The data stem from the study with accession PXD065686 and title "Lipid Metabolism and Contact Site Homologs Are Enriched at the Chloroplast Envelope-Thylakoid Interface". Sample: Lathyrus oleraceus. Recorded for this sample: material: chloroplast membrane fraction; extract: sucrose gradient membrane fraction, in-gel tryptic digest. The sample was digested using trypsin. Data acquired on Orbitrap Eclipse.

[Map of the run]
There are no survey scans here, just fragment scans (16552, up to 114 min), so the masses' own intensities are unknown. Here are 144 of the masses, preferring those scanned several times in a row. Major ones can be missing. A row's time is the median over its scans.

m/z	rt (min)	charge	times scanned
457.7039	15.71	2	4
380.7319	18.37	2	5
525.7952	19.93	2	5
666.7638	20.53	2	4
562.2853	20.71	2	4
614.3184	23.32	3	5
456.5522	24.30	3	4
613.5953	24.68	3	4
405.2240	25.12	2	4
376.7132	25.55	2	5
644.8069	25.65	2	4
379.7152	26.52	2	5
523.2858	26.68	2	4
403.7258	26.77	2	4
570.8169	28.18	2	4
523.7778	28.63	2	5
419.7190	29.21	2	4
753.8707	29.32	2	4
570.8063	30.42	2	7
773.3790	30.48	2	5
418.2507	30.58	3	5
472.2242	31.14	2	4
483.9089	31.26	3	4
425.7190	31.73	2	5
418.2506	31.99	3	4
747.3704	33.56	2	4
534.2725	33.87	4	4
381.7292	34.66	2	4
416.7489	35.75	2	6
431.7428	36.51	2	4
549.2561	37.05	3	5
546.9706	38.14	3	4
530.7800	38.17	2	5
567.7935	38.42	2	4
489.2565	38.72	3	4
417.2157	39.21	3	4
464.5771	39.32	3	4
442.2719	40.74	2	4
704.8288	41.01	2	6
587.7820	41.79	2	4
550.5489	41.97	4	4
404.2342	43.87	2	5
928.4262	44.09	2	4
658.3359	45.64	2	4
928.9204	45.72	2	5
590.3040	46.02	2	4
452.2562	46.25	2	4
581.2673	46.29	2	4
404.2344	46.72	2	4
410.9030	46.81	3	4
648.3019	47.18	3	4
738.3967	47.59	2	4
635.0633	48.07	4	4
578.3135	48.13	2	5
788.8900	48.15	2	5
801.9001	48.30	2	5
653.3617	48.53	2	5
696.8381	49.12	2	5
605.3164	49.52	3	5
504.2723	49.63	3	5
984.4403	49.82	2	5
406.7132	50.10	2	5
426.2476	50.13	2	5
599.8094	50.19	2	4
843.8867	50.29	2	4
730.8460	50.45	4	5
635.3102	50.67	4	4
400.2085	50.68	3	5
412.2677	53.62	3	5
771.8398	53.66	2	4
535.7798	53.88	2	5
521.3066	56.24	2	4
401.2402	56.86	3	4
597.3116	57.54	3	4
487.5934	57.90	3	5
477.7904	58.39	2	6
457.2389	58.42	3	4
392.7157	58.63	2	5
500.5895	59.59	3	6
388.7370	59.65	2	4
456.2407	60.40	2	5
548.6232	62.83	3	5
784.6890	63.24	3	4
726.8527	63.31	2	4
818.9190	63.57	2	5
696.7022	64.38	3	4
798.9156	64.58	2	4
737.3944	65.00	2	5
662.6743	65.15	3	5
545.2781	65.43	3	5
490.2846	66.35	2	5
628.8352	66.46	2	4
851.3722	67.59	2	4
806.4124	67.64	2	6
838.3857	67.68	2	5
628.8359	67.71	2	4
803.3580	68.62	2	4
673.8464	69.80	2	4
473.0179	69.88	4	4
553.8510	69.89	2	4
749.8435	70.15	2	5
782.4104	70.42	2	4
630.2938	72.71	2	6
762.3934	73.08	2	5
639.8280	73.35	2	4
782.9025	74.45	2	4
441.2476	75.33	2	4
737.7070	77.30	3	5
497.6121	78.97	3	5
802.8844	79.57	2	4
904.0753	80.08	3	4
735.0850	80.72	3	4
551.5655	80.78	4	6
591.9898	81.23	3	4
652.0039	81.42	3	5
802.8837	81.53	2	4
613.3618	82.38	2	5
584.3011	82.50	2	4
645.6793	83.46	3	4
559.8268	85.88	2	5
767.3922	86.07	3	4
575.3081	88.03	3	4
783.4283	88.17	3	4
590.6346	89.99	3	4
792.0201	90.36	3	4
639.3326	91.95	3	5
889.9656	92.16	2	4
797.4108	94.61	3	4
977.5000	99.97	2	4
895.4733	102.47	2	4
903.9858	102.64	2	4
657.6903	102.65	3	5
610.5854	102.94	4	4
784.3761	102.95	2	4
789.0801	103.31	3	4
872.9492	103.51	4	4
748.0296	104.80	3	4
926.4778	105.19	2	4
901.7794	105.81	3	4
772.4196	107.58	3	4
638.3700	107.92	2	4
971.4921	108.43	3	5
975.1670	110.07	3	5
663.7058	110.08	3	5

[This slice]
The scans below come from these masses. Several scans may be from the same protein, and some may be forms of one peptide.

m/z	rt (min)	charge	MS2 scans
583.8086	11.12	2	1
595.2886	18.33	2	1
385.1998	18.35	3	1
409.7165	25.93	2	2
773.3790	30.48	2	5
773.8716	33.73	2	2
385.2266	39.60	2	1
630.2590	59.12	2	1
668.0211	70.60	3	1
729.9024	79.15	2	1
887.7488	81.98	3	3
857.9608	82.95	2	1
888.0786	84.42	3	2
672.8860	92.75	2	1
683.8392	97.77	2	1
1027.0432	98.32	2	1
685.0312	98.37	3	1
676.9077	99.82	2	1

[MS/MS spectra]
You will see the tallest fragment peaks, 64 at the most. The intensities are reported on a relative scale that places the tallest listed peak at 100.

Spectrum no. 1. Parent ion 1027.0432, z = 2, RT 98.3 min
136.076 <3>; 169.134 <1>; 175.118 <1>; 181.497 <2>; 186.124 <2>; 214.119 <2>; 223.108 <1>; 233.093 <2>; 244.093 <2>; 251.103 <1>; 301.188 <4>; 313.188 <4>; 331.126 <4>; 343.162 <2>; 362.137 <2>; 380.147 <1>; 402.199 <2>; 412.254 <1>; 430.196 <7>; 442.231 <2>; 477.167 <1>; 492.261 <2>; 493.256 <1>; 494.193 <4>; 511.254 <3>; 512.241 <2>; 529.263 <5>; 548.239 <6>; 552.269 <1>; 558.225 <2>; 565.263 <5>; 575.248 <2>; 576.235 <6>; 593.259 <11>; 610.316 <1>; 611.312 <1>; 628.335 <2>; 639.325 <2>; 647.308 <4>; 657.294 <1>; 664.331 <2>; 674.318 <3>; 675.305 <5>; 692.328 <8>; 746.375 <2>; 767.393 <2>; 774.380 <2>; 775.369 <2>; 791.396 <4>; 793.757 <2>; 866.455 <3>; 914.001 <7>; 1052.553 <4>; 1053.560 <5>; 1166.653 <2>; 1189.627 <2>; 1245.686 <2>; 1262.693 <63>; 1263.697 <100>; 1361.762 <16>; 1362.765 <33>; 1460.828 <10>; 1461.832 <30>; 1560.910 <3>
Annotation:
immonium Y 136.076
y1 175.118
a2 223.108
b2-H2O 233.093
b2 251.103
internal NVV 313.188
internal SEN 331.126
internal ENV 343.162
b3-H2O 362.137
b3 380.147
internal NVVV 412.254
internal SENV 430.196
internal ENVV 442.231
b4-NH3 477.167
y4 492.261
b4 494.193
a5 565.263
b5-H2O 575.248
b5-NH3 576.235
b5 593.259
y5 639.325
a6 664.331
b6-H2O 674.318
b6-NH3 675.305
b6 692.328
y6 767.393
b7 791.396
y7 866.455
y9 1052.553
y9+i 1053.560
y11 1262.693
y12 1361.762
y13 1460.828
Candidate sequences:
  YSENVVVPISVVQFGPYR, probability 0.99

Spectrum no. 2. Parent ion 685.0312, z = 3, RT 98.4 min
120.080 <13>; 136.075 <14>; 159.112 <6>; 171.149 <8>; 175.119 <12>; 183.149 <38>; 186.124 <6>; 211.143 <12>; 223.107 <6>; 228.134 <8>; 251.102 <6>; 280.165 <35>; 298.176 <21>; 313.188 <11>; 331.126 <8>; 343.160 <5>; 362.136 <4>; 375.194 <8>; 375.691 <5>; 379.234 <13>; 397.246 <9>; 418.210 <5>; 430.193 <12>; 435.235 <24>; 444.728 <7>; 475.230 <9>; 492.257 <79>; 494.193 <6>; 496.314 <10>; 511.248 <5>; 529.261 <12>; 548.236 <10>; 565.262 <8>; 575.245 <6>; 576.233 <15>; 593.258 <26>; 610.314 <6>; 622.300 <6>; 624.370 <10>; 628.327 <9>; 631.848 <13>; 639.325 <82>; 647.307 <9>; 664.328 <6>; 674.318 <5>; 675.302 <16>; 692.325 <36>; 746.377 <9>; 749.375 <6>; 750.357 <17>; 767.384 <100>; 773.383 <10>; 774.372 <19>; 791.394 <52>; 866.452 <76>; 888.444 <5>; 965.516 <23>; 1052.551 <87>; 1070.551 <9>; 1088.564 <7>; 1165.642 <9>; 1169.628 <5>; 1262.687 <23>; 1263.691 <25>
The same neutral mass as scan 1, in a different charge state and at about the same time. The peaks in common include that scan's b7, y1, y4, y5, y6, y7, y9 and y11.
Annotation:
immonium F 120.080
immonium Y 136.075
y1 175.119
internal PI-CO 183.149
internal PI 211.143
a2 223.107
internal VQ 228.134
b2 251.102
internal PIS-H2O 280.165
internal PIS 298.176
internal NVV 313.188
internal SEN 331.126
internal ENV 343.160
b3-H2O 362.136
internal VPIS 397.246
y3-NH3 418.210
internal SENV 430.193
y3 435.235
y4-NH3 475.230
y4 492.257
b4 494.193
internal PISVV 496.314
a5 565.262
b5-H2O 575.245
b5-NH3 576.233
b5 593.258
y5-NH3 622.300
internal PISVVQ 624.370
y11^2 631.848
y5 639.325
a6 664.328
b6-H2O 674.318
b6-NH3 675.302
b6 692.325
y6-NH3 750.357
y6 767.384
b7-H2O 773.383
b7-NH3 774.372
b7 791.394
y7 866.452
b8 888.444
y8 965.516
y9 1052.551
b10-H2O 1070.551
b10 1088.564
y10 1165.642
b11-H2O 1169.628
y11 1262.687
y11+i 1263.691
Candidate sequences:
  YSENVVVPISVVQFGPYR, probability 0.99

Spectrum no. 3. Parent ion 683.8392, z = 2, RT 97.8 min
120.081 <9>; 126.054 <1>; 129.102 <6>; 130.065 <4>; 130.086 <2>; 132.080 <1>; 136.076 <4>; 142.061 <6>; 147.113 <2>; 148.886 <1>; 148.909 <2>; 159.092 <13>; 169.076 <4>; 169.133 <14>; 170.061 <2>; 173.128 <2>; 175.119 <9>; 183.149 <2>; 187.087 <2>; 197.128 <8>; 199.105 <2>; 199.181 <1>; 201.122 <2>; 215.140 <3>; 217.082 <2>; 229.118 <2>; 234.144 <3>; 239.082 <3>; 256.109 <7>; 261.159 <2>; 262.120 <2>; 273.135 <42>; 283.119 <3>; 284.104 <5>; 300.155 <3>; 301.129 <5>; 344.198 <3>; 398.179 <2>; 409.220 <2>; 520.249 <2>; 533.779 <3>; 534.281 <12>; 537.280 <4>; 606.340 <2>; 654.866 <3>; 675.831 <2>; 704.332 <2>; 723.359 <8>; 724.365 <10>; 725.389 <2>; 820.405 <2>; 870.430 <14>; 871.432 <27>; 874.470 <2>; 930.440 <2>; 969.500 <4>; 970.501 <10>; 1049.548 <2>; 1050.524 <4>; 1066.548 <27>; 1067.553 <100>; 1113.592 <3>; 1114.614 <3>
Annotation:
immonium F 120.081
immonium W 159.092
y1 175.119
a2 273.135
b2-H2O 283.119
b2-NH3 284.104
b2 301.129
internal PVF 344.198
b3 398.179
y3 409.220
y4-NH3 520.249
y8^2 533.779
y4 537.280
y5 723.359
y6 870.430
y7 969.500
y8 1066.548
Candidate sequences:
  NWPVFWQSFR, probability 0.99

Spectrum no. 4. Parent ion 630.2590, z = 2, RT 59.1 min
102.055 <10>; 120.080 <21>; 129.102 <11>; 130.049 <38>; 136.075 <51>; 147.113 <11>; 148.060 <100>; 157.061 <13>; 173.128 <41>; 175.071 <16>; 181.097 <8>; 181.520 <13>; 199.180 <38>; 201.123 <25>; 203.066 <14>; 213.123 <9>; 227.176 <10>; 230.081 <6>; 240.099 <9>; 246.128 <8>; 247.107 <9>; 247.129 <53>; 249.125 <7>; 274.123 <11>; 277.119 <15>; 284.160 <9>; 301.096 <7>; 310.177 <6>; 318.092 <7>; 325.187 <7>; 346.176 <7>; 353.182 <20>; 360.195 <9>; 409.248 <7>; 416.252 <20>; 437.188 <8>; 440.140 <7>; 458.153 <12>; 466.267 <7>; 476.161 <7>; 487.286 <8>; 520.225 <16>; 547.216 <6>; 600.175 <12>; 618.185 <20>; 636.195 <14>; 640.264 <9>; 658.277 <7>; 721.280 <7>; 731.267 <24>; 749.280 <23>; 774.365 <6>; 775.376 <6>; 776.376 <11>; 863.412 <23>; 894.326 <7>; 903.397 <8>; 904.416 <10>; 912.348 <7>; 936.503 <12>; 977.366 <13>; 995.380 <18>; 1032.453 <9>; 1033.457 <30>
Annotation:
immonium E 102.055
y1-H2O 130.049
immonium Y 136.075
y1 148.060
internal TV-CO 173.128
a2 175.071
internal TV 201.123
b2 203.066
internal C(cam)L-CO 246.128
y2 247.129
internal C(cam)L 274.123
b3 318.092
internal C(cam)LY 437.188
b5-H2O 458.153
b5 476.161
b6-H2O 618.185
b6 636.195
a7 721.280
b7-H2O 731.267
b7 749.280
b8-H2O 894.326
b8 912.348
b9-H2O 995.380
Candidate sequences:
  SDDGTC(cam)LYTVE, probability 0.99

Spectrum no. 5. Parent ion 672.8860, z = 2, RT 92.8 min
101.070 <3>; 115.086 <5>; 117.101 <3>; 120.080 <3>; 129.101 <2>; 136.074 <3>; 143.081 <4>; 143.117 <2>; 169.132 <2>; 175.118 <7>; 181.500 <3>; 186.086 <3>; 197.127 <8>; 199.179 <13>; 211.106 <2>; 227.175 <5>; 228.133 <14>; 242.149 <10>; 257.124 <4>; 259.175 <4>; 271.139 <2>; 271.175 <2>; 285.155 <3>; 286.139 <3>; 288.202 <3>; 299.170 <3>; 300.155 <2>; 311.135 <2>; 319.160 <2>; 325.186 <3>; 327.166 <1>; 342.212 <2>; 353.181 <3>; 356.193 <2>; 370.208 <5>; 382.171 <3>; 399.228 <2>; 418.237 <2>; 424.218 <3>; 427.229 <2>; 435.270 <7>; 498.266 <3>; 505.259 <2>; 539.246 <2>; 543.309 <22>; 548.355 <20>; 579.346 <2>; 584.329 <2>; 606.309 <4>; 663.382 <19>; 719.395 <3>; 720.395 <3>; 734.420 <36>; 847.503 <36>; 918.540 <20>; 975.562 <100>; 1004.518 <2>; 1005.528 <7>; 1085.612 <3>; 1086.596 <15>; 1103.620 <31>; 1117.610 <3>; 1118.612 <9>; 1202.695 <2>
Annotation:
immonium Q 101.070
a2 115.086
immonium F 120.080
b2 143.081
y1 175.118
internal QG 186.086
internal VQ 228.133
b3 242.149
internal QGA 257.124
y2-NH3 271.175
internal VQG 285.155
y2 288.202
internal AVQ 299.170
internal LAD 300.155
a4 342.212
b4-NH3 353.181
internal AVQG 356.193
b4 370.208
b5 427.229
y3 435.270
b6 498.266
y10-H2O^2 543.309
y4 548.355
y5 663.382
y6 734.420
y7 847.503
y8 918.540
y9 975.562
y10-H2O 1085.612
y10-NH3 1086.596
y10 1103.620
y11 1202.695
Candidate sequences:
  AAVQGALADIFLR, probability 0.99

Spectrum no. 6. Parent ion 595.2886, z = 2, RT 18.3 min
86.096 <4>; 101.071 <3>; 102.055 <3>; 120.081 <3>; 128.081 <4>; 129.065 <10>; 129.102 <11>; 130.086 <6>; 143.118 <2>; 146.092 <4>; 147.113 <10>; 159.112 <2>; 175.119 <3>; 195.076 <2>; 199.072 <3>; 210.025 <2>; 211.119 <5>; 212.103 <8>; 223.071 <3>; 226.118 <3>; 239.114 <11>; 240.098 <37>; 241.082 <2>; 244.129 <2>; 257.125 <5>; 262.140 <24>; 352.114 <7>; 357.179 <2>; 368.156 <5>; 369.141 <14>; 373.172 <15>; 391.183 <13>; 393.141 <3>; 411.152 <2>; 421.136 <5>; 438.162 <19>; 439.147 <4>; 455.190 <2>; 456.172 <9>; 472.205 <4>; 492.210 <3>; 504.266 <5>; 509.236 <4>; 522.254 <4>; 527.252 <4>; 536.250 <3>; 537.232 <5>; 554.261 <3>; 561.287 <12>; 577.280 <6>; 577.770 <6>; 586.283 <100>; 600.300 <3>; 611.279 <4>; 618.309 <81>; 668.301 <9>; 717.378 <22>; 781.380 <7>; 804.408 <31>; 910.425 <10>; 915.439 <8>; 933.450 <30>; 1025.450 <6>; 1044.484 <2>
Annotation:
immonium L/I 86.096
a1 101.071
immonium E 102.055
y1-H2O 129.102
y1-NH3 130.086
y1 147.113
b2-H2O 239.114
b2-NH3 240.098
y2-H2O 244.129
b2 257.125
y2 262.140
internal GGIE 357.179
b3-H2O 368.156
b3-NH3 369.141
y3-H2O 373.172
y3 391.183
b4-H2O 455.190
b4-NH3 456.172
y4 504.266
y10-H2O^2 522.254
b5-H2O 554.261
y5 561.287
precursor-H2O^2 586.283
y6-H2O 600.300
b6-H2O 611.279
y6 618.309
b7-H2O 668.301
y7 717.378
b8-H2O 781.380
y8 804.408
b9-H2O 910.425
y9-H2O 915.439
y9 933.450
b10-H2O 1025.450
y10-NH3 1044.484
Candidate sequences:
  QQESVGGIEDK, probability 0.99

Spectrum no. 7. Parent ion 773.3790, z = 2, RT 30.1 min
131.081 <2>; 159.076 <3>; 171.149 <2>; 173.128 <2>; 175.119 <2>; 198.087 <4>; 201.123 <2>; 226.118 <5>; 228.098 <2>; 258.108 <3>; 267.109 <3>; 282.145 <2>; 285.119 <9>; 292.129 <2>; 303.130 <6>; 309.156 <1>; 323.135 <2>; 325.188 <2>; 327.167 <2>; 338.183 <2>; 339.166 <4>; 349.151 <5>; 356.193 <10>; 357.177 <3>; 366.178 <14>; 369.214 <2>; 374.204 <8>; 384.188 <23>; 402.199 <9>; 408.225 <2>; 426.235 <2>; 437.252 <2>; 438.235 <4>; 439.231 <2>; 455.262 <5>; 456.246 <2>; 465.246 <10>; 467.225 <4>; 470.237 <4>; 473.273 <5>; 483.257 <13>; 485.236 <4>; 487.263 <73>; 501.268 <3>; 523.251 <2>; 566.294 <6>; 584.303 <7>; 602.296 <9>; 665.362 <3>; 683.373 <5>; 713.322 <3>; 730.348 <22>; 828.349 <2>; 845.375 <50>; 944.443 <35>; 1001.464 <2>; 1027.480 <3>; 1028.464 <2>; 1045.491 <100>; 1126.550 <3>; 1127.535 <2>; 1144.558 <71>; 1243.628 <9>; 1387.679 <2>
Annotation:
a2 131.081
b2 159.076
internal VT-CO 173.128
y1 175.119
b3-H2O 198.087
internal VT 201.123
b4-H2O 285.119
b4 303.130
a5 374.204
b5-H2O 384.188
b5 402.199
y4-NH3 470.237
a6 473.273
b6-H2O 483.257
y4 487.263
b6 501.268
y9^2 523.251
b7-H2O 584.303
y5 602.296
b8-H2O 683.373
y6-NH3 713.322
y6 730.348
y7-NH3 828.349
y7 845.375
y8 944.443
y9-H2O 1027.480
y9-NH3 1028.464
y9 1045.491
y10-H2O 1126.550
y10-NH3 1127.535
y10 1144.558
y11 1243.628
y13 1387.679
Candidate sequences:
  GTGSVVTVDQDPNTR, probability 0.99

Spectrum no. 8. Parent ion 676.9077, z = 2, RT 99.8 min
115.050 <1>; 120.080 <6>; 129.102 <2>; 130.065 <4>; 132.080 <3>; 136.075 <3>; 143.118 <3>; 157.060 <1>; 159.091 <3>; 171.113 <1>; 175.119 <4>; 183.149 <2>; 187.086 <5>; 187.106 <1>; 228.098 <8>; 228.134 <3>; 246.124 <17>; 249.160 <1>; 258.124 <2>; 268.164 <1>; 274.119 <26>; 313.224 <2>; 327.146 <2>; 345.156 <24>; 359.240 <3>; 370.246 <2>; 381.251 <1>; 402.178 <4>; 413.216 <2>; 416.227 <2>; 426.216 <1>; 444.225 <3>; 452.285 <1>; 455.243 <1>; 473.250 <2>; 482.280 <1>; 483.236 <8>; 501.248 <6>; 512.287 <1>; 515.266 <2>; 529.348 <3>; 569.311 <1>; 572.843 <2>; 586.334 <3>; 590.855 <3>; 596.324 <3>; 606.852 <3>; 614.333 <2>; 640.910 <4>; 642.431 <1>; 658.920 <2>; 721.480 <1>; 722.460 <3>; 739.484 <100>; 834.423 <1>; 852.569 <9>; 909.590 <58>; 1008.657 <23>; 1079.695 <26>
Annotation:
internal AV-CO 143.118
immonium W 159.091
internal AV 171.113
y1 175.119
internal AVG 228.134
a2 246.124
internal WA 258.124
internal GIP 268.164
b2 274.119
b3-H2O 327.146
b3 345.156
y3 359.240
y7^2 370.246
internal GIPI 381.251
a4 416.227
b4-H2O 426.216
b4 444.225
internal PIGIA 452.285
a5 473.250
b5-H2O 483.236
b5 501.248
y5 529.348
a6 586.334
b6-H2O 596.324
b6 614.333
y6 642.431
y7-NH3 722.460
y7 739.484
y8 852.569
y9 909.590
y10 1008.657
y11 1079.695
Candidate sequences:
  SWAVGIPIGIAIR, probability 0.99

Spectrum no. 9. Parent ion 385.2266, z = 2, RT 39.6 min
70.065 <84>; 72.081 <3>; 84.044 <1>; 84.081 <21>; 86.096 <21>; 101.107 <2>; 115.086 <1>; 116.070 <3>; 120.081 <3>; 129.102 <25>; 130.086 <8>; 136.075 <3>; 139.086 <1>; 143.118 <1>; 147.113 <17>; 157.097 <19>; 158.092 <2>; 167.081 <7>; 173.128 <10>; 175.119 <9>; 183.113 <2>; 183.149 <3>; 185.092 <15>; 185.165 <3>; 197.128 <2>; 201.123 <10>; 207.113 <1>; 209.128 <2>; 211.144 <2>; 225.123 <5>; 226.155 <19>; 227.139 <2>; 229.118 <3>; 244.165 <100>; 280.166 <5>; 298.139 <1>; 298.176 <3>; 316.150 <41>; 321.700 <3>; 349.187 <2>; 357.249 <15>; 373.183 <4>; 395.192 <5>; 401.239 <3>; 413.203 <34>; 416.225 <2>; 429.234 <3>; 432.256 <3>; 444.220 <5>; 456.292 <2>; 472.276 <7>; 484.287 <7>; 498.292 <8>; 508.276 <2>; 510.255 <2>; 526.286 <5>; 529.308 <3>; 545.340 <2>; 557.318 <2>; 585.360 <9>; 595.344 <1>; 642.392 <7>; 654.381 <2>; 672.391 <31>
Annotation:
immonium P 70.065
immonium K-NH3 84.081
immonium L/I 86.096
immonium K 101.107
y1-H2O 129.102
y1-NH3 130.086
y1 147.113
a2 157.097
b2-H2O 167.081
internal SL-CO 173.128
internal SL-H2O 183.113
internal LP-CO 183.149
b2 185.092
internal SL 201.123
internal LP 211.144
y2-H2O 226.155
y2-NH3 227.139
internal LD 229.118
y2 244.165
b3-H2O 280.166
internal SLD-H2O 298.139
b3 298.176
internal SLD 316.150
y3 357.249
b4-H2O 395.192
b4 413.203
internal SLDL 429.234
y4 472.276
a5 498.292
b5-H2O 508.276
b5 526.286
y5 585.360
y6-H2O 654.381
y6 672.391
Candidate sequences:
  PSLDLPK, probability 0.90

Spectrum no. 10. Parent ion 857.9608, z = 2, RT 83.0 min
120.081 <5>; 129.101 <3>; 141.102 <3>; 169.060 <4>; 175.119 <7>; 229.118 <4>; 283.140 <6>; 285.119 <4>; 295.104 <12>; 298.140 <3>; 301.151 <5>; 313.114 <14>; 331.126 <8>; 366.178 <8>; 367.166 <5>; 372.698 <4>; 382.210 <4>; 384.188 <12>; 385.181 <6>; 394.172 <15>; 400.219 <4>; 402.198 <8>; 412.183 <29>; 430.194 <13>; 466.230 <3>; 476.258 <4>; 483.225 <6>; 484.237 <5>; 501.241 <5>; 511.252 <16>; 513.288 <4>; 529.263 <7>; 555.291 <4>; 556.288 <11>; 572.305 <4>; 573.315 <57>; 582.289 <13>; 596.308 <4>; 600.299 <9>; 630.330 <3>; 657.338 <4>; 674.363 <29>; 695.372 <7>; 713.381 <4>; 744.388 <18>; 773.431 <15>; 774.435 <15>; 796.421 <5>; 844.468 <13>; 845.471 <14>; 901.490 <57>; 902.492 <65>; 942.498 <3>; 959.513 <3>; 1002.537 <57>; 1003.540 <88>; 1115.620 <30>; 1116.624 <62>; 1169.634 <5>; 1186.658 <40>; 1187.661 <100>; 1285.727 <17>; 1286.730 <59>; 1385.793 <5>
Annotation:
immonium F 120.081
b2-H2O 169.060
y1 175.119
internal GGSV 301.151
b4-H2O 313.114
b4 331.126
a5 402.198
b5-H2O 412.183
b5 430.194
y4 476.258
b6-H2O 511.252
b6 529.263
y5-NH3 556.288
a7 572.305
y5 573.315
b7-H2O 582.289
b7 600.299
y6-NH3 657.338
y6 674.363
b8-H2O 695.372
b8 713.381
y7 773.431
y7+i 774.435
b9-H2O 796.421
y8 844.468
y8+i 845.471
y9 901.490
y9+i 902.492
b11 942.498
y10 1002.537
y11 1115.620
y12-NH3 1169.634
y12 1186.658
y13 1285.727
Candidate sequences:
  EGGSVVALTGAVTPPGFR, probability 0.99

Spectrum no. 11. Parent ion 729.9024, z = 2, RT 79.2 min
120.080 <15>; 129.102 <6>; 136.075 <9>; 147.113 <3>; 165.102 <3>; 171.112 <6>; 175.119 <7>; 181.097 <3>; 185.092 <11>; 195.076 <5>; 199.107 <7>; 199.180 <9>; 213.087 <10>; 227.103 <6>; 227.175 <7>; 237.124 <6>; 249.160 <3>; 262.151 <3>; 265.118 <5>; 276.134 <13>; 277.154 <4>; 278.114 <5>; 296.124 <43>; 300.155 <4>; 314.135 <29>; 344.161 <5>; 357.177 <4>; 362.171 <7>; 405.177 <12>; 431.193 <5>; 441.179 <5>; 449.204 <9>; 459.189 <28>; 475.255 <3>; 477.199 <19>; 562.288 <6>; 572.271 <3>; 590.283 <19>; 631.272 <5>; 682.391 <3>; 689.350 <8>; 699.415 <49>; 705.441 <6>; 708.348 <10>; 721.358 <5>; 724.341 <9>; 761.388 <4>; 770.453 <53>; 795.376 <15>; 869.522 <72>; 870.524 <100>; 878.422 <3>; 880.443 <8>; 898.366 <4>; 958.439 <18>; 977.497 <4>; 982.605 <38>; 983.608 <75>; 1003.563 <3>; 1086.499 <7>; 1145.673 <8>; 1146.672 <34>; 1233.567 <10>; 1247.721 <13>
Annotation:
immonium Y 136.075
internal VA 171.112
y1 175.119
internal PT-H2O 181.097
a2 185.092
b2-H2O 195.076
internal PT 199.107
b2 213.087
internal TY-CO 237.124
internal YI-CO 249.160
y2 262.151
internal TY 265.118
internal YI 277.154
b3-H2O 296.124
b3 314.135
internal PTY-H2O 344.161
internal PTY 362.171
a4 449.204
b4-H2O 459.189
internal PTYI 475.255
b4 477.199
a5 562.288
b5-H2O 572.271
b5 590.283
y6-NH3 682.391
b6 689.350
y6 699.415
y7 770.453
y8 869.522
y9 982.605
y10 1145.673
Candidate sequences:
  DPTYIVAPVLQSR, probability 0.99

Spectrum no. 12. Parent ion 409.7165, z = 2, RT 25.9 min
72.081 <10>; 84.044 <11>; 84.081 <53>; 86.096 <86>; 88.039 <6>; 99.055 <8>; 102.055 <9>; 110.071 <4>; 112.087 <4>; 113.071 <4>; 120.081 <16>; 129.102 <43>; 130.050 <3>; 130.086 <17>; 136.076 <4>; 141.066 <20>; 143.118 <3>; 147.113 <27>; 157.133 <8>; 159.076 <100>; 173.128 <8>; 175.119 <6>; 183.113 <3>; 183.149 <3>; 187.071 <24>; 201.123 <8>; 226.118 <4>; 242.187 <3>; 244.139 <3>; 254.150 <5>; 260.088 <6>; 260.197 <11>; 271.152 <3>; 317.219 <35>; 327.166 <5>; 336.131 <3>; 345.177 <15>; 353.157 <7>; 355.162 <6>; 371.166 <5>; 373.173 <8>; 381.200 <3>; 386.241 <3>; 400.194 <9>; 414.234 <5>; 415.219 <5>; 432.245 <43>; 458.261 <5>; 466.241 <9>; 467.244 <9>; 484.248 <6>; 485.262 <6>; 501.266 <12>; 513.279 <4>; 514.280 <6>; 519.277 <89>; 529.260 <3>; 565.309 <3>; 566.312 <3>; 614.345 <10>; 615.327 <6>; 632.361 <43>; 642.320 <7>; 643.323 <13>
Annotation:
immonium V 72.081
immonium E-H2O 84.044
immonium K-NH3 84.081
immonium L/I 86.096
immonium D 88.039
a1 102.055
y1-H2O 129.102
y1-NH3 130.086
y1 147.113
a2 159.076
internal LS-CO 173.128
internal LS-H2O 183.113
b2 187.071
internal LS 201.123
y3 317.219
internal GLSD 373.173
y4-H2O 414.234
y4-NH3 415.219
y4 432.245
y5-H2O 501.266
y5 519.277
y6-H2O 614.345
y6 632.361
Candidate sequences:
  EGLSDAVK, probability 0.98

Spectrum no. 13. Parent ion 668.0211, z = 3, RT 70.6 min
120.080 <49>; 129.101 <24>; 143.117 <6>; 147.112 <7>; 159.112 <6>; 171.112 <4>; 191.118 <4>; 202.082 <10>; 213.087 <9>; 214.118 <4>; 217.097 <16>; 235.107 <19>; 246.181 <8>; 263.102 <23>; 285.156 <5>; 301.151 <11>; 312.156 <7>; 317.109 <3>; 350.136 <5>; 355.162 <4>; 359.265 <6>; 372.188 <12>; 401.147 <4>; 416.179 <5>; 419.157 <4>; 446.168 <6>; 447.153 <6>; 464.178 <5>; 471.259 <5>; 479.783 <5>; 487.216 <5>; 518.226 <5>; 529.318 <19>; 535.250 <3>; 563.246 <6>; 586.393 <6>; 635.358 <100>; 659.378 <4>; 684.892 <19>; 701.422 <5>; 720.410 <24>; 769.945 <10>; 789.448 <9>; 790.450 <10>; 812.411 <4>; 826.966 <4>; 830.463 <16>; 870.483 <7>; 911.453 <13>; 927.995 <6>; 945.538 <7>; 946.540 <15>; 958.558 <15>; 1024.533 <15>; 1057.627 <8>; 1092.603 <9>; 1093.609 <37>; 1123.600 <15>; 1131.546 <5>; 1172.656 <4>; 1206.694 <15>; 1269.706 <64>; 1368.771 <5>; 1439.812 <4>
Annotation:
immonium F 120.080
y1-H2O 129.101
internal VA-CO 143.117
y1 147.112
internal VA 171.112
internal SN 202.082
internal PD 213.087
internal NV 214.118
a2 235.107
y2 246.181
b2 263.102
internal NVA 285.156
internal SNV 301.151
internal VPD 312.156
internal DSN 317.109
b3 350.136
y3 359.265
internal SNVA 372.188
internal DSNV 416.179
b4-H2O 446.168
b4-NH3 447.153
b4 464.178
y8^2 479.783
y9^2 529.318
a5 535.250
b5 563.246
y5 586.393
y11^2 635.358
y12^2 684.892
y6 701.422
y13^2 720.410
y14^2 769.945
y15^2 826.966
y7 830.463
y16^2 870.483
y17^2 927.995
y8 958.558
y9 1057.627
y10 1172.656
y11 1269.706
y12 1368.771
y13 1439.812
Candidate sequences:
  FDSNVAVPDVKEDQVLVK, probability 0.99

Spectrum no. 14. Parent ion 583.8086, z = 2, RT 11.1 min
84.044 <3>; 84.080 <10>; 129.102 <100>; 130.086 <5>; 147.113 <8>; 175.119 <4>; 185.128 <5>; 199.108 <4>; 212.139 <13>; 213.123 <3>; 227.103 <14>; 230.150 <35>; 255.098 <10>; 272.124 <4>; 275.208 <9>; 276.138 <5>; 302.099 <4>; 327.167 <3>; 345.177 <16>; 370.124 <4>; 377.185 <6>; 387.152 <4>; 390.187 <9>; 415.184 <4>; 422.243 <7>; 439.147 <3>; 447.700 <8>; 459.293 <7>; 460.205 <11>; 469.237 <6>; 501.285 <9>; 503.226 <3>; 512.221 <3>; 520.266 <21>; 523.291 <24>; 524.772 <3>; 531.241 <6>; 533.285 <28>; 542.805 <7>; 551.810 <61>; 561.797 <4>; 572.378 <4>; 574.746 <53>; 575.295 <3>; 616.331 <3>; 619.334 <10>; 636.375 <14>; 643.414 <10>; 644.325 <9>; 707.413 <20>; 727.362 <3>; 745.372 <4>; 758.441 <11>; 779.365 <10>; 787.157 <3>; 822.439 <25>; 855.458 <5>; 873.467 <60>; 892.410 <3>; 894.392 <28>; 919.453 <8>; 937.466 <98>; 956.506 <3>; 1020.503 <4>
Annotation:
immonium K-NH3 84.080
y1-H2O 129.102
y1-NH3 130.086
y1 147.113
internal AI 185.128
b2-H2O 212.139
b2-NH3 213.123
b2 230.150
y2 275.208
internal M(ox)K 276.138
internal DDA 302.099
b3-H2O 327.167
b3 345.177
internal TM(ox)K 377.185
internal DDAI 415.184
y3 422.243
y4-CH4SO 459.293
b4 460.205
y8^2 469.237
y9-CH4SO^2 501.285
y4 523.291
y9-NH3^2 524.772
b5 531.241
y9^2 533.285
precursor-CH4SO^2 551.810
y5-CH4SO 572.378
precursor-NH3^2 575.295
a6 616.331
y5 636.375
y6-CH4SO 643.414
b6 644.325
y6 707.413
b7-H2O 727.362
b7 745.372
y7-CH4SO 758.441
y7 822.439
y8-CH4SO 873.467
b8 892.410
y8-H2O 919.453
y8 937.466
b9-CH4SO 956.506
b9 1020.503
Candidate sequences:
  TKDDAITM(ox)KK, probability 0.99

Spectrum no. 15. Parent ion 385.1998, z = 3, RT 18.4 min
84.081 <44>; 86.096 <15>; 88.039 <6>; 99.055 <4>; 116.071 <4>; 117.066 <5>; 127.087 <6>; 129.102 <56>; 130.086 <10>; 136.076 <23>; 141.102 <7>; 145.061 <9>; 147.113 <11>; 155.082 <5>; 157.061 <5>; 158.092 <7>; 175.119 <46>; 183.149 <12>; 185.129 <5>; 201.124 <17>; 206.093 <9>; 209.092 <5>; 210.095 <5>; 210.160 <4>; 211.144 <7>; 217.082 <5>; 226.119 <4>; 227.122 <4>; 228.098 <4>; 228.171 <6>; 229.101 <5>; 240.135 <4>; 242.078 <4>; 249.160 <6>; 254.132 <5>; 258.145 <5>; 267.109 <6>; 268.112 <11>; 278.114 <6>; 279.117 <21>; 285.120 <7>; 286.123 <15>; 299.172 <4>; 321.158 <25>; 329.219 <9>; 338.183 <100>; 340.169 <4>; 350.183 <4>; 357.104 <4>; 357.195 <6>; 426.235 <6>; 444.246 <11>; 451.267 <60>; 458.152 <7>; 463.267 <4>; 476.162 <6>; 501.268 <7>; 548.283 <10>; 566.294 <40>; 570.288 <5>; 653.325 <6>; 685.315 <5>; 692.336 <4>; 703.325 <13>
Annotation: -
Candidate sequences: no peptide assigned

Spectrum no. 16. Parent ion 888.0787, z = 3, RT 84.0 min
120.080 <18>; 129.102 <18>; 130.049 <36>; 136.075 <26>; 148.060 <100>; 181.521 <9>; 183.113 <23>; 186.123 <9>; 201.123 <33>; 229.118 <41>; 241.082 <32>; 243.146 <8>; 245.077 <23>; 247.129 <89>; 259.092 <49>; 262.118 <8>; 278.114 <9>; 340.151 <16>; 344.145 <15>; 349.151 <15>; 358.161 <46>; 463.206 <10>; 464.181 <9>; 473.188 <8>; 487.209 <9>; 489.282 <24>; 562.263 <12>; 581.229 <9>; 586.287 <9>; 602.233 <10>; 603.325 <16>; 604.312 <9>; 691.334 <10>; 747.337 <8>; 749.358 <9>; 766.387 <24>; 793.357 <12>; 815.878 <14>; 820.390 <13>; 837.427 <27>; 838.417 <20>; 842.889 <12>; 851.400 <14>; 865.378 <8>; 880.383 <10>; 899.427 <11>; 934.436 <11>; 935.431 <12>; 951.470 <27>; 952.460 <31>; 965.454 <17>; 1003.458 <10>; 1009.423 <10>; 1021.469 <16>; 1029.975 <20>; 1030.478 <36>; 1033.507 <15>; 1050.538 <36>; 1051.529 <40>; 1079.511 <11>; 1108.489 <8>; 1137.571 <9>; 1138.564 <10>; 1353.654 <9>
Annotation:
immonium F 120.080
y1-H2O 130.049
immonium Y 136.075
y1 148.060
y2-H2O 229.118
internal EE-H2O 241.082
internal NK 243.146
internal DE 245.077
y2 247.129
internal EE 259.092
b2 262.118
internal NY 278.114
internal DEV 344.145
internal NYA 349.151
y3-H2O 358.161
internal N(deam)NYA 464.181
internal DEVE 473.188
y4-H2O 487.209
b4 489.282
b5 603.325
b6-NH3 749.358
b6 766.387
b14^2 815.878
b7 837.427
b15-NH3^2 842.889
b15^2 851.400
b16-NH3^2 899.427
b8-NH3 934.436
b8 951.470
b17^2 965.454
b18-NH3^2 1021.469
b18^2 1029.975
b18^2+i 1030.478
b9-NH3 1033.507
b9 1050.538
b19^2 1079.511
b10 1137.571
b10+i 1138.564
b12 1353.654
Candidate sequences:
  FNKVNYANVSTN(deam)NYALDEVEEVE, probability 0.80
  FNKVNYANVSTNN(deam)YALDEVEEVE, probability 0.10
  FNKVNYAN(deam)VSTNNYALDEVEEVE, probability 0.05

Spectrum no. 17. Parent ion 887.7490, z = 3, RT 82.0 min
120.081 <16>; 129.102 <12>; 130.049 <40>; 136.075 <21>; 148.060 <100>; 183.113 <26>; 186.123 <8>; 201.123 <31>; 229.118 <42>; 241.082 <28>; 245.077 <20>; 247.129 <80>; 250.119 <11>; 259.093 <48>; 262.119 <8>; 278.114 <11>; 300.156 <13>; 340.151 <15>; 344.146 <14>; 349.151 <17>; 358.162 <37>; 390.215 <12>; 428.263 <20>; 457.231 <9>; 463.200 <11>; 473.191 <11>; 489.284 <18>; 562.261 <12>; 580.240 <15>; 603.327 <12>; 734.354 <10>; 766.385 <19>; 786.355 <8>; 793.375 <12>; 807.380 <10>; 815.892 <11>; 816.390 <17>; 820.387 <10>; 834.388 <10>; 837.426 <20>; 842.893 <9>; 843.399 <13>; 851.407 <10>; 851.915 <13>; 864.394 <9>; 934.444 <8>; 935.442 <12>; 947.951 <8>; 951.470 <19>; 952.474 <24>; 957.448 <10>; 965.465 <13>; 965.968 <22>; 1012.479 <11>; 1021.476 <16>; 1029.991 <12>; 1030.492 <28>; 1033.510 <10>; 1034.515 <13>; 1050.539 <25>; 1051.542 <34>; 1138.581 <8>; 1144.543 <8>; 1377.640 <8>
Annotation:
immonium F 120.081
y1-H2O 130.049
immonium Y 136.075
y1 148.060
y2-H2O 229.118
internal EE-H2O 241.082
internal DE 245.077
y2 247.129
internal NY-CO 250.119
internal EE 259.093
b2 262.119
internal NY 278.114
internal ALD 300.156
internal DEV 344.146
internal NYA 349.151
y3-H2O 358.162
b3 390.215
internal LDEV 457.231
internal DEVE 473.191
b4 489.284
b5 603.327
b6 766.385
b7 837.426
b8-NH3 934.444
b8 951.470
b9-NH3 1033.510
b9 1050.539
Candidate sequences:
  FNKVNYANVSTNNYALDEVEEVE, probability 0.90

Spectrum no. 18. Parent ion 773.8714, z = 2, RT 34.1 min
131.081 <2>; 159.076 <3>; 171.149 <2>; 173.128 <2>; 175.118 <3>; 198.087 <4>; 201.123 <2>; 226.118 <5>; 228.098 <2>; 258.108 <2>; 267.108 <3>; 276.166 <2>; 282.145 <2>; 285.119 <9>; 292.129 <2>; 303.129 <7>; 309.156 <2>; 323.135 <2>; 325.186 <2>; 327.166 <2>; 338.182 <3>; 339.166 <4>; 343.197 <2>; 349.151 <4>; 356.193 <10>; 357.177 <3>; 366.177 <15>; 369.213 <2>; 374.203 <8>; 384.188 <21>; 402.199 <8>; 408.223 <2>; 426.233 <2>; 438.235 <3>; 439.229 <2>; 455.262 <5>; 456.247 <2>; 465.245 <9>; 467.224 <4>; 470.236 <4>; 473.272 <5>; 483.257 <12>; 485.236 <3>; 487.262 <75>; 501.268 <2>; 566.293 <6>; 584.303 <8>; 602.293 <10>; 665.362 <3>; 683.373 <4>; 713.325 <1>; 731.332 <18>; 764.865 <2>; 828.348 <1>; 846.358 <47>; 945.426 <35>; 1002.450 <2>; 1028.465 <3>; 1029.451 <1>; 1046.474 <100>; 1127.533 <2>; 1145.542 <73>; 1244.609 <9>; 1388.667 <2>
Compared with scan 7, the neutral mass is about 0.98 Da heavier. Recurring here: scan 7's b2, b4, b5, b6, y1, y4 and y5. Shifted by that mass: scan 7's y6 to 731.332, y7 to 846.358, y8 to 945.426, y9 to 1046.474, y10 to 1145.542.
Annotation:
a2 131.081
b2 159.076
internal VT-CO 173.128
y1 175.118
b3-H2O 198.087
internal VT 201.123
y2 276.166
b4-H2O 285.119
b4 303.129
internal GSVV 343.197
a5 374.203
b5-H2O 384.188
b5 402.199
y4-NH3 470.236
a6 473.272
b6-H2O 483.257
y4 487.262
b6 501.268
b7-H2O 584.303
y5 602.293
b8-H2O 683.373
y6-H2O 713.325
y6 731.332
precursor-H2O^2 764.865
y7-H2O 828.348
y7 846.358
y8 945.426
y9-H2O 1028.465
y9-NH3 1029.451
y9 1046.474
y10-H2O 1127.533
y10 1145.542
y11 1244.609
y13 1388.667
Candidate sequences:
  GTGSVVTVDQ(deam)DPNTR, probability 0.99

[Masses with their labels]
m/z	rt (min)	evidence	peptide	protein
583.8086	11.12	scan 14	TKDDAITM(ox)KK	Uncharacterized protein (A0A9D5BIE5)
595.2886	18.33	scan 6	QQESVGGIEDK	Peroxygenase 5 (A0A9D5A3Y6)
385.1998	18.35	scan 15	unknown	-
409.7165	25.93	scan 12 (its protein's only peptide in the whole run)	EGLSDAVK	F-box domain-containing protein (A0A9D5AGD7) (rests on one peptide)
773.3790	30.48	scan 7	GTGSVVTVDQDPNTR	Uncharacterized protein (A0A9D4W584)
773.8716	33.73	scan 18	GTGSVVTVDQ(deam)DPNTR	Uncharacterized protein (A0A9D4W584)
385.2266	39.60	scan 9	PSLDLPK	-
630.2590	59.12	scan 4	SDDGTC(cam)LYTVE	Ribulose bisphosphate carboxylase/oxygenase activase, chloroplastic (A0A9D4Y8Q1)
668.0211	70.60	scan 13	FDSNVAVPDVKEDQVLVK	Enoyl reductase (ER) domain-containing protein (A0A9D4XEI3)
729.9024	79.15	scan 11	DPTYIVAPVLQSR	CAAX prenyl protease 2/Lysostaphin resistance protein A-like domain-containing protein (A0A9D4YH80)
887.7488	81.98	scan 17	FNKVNYANVSTNNYALDEVEEVE	Uncharacterized protein (A0A9D4W584)
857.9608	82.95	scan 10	EGGSVVALTGAVTPPGFR	Enoyl reductase (ER) domain-containing protein (A0A9D4XEI3)
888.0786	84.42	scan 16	FNKVNYANVSTN(deam)NYALDEVEEVE (site uncertain)	Uncharacterized protein (A0A9D4W584)
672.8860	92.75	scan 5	AAVQGALADIFLR	CAAX prenyl protease 2/Lysostaphin resistance protein A-like domain-containing protein (A0A9D4YH80)
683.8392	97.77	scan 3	NWPVFWQSFR	Protein PAM68, chloroplastic (A0A9D4YFZ6)
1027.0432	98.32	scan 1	YSENVVVPISVVQFGPYR	Protein-S-isoprenylcysteine O-methyltransferase (A0A9D4XKX7)
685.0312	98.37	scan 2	YSENVVVPISVVQFGPYR	Protein-S-isoprenylcysteine O-methyltransferase (A0A9D4XKX7)
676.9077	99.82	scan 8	SWAVGIPIGIAIR	Transmembrane protein (A0A9D4W0B2)

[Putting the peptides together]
- Scans 5 and 11: 2 peptides of CAAX prenyl protease 2/Lysostaphin resistance protein A-like domain-containing protein (KIW84_025079, A0A9D4YH80). These scans cover residues 206-218 and 267-279 of its 368 residues.
- Scans 7, 16, 17 and 18: 2 peptides of Uncharacterized protein (KIW84_061780, A0A9D4W584). These scans cover residues 101-115 and 122-144 of its 144 residues.
- Scans 10 and 13: 2 peptides of Enoyl reductase (ER) domain-containing protein (KIW84_043701, A0A9D4XEI3). These scans cover residues 96-113 and 312-329 of its 388 residues.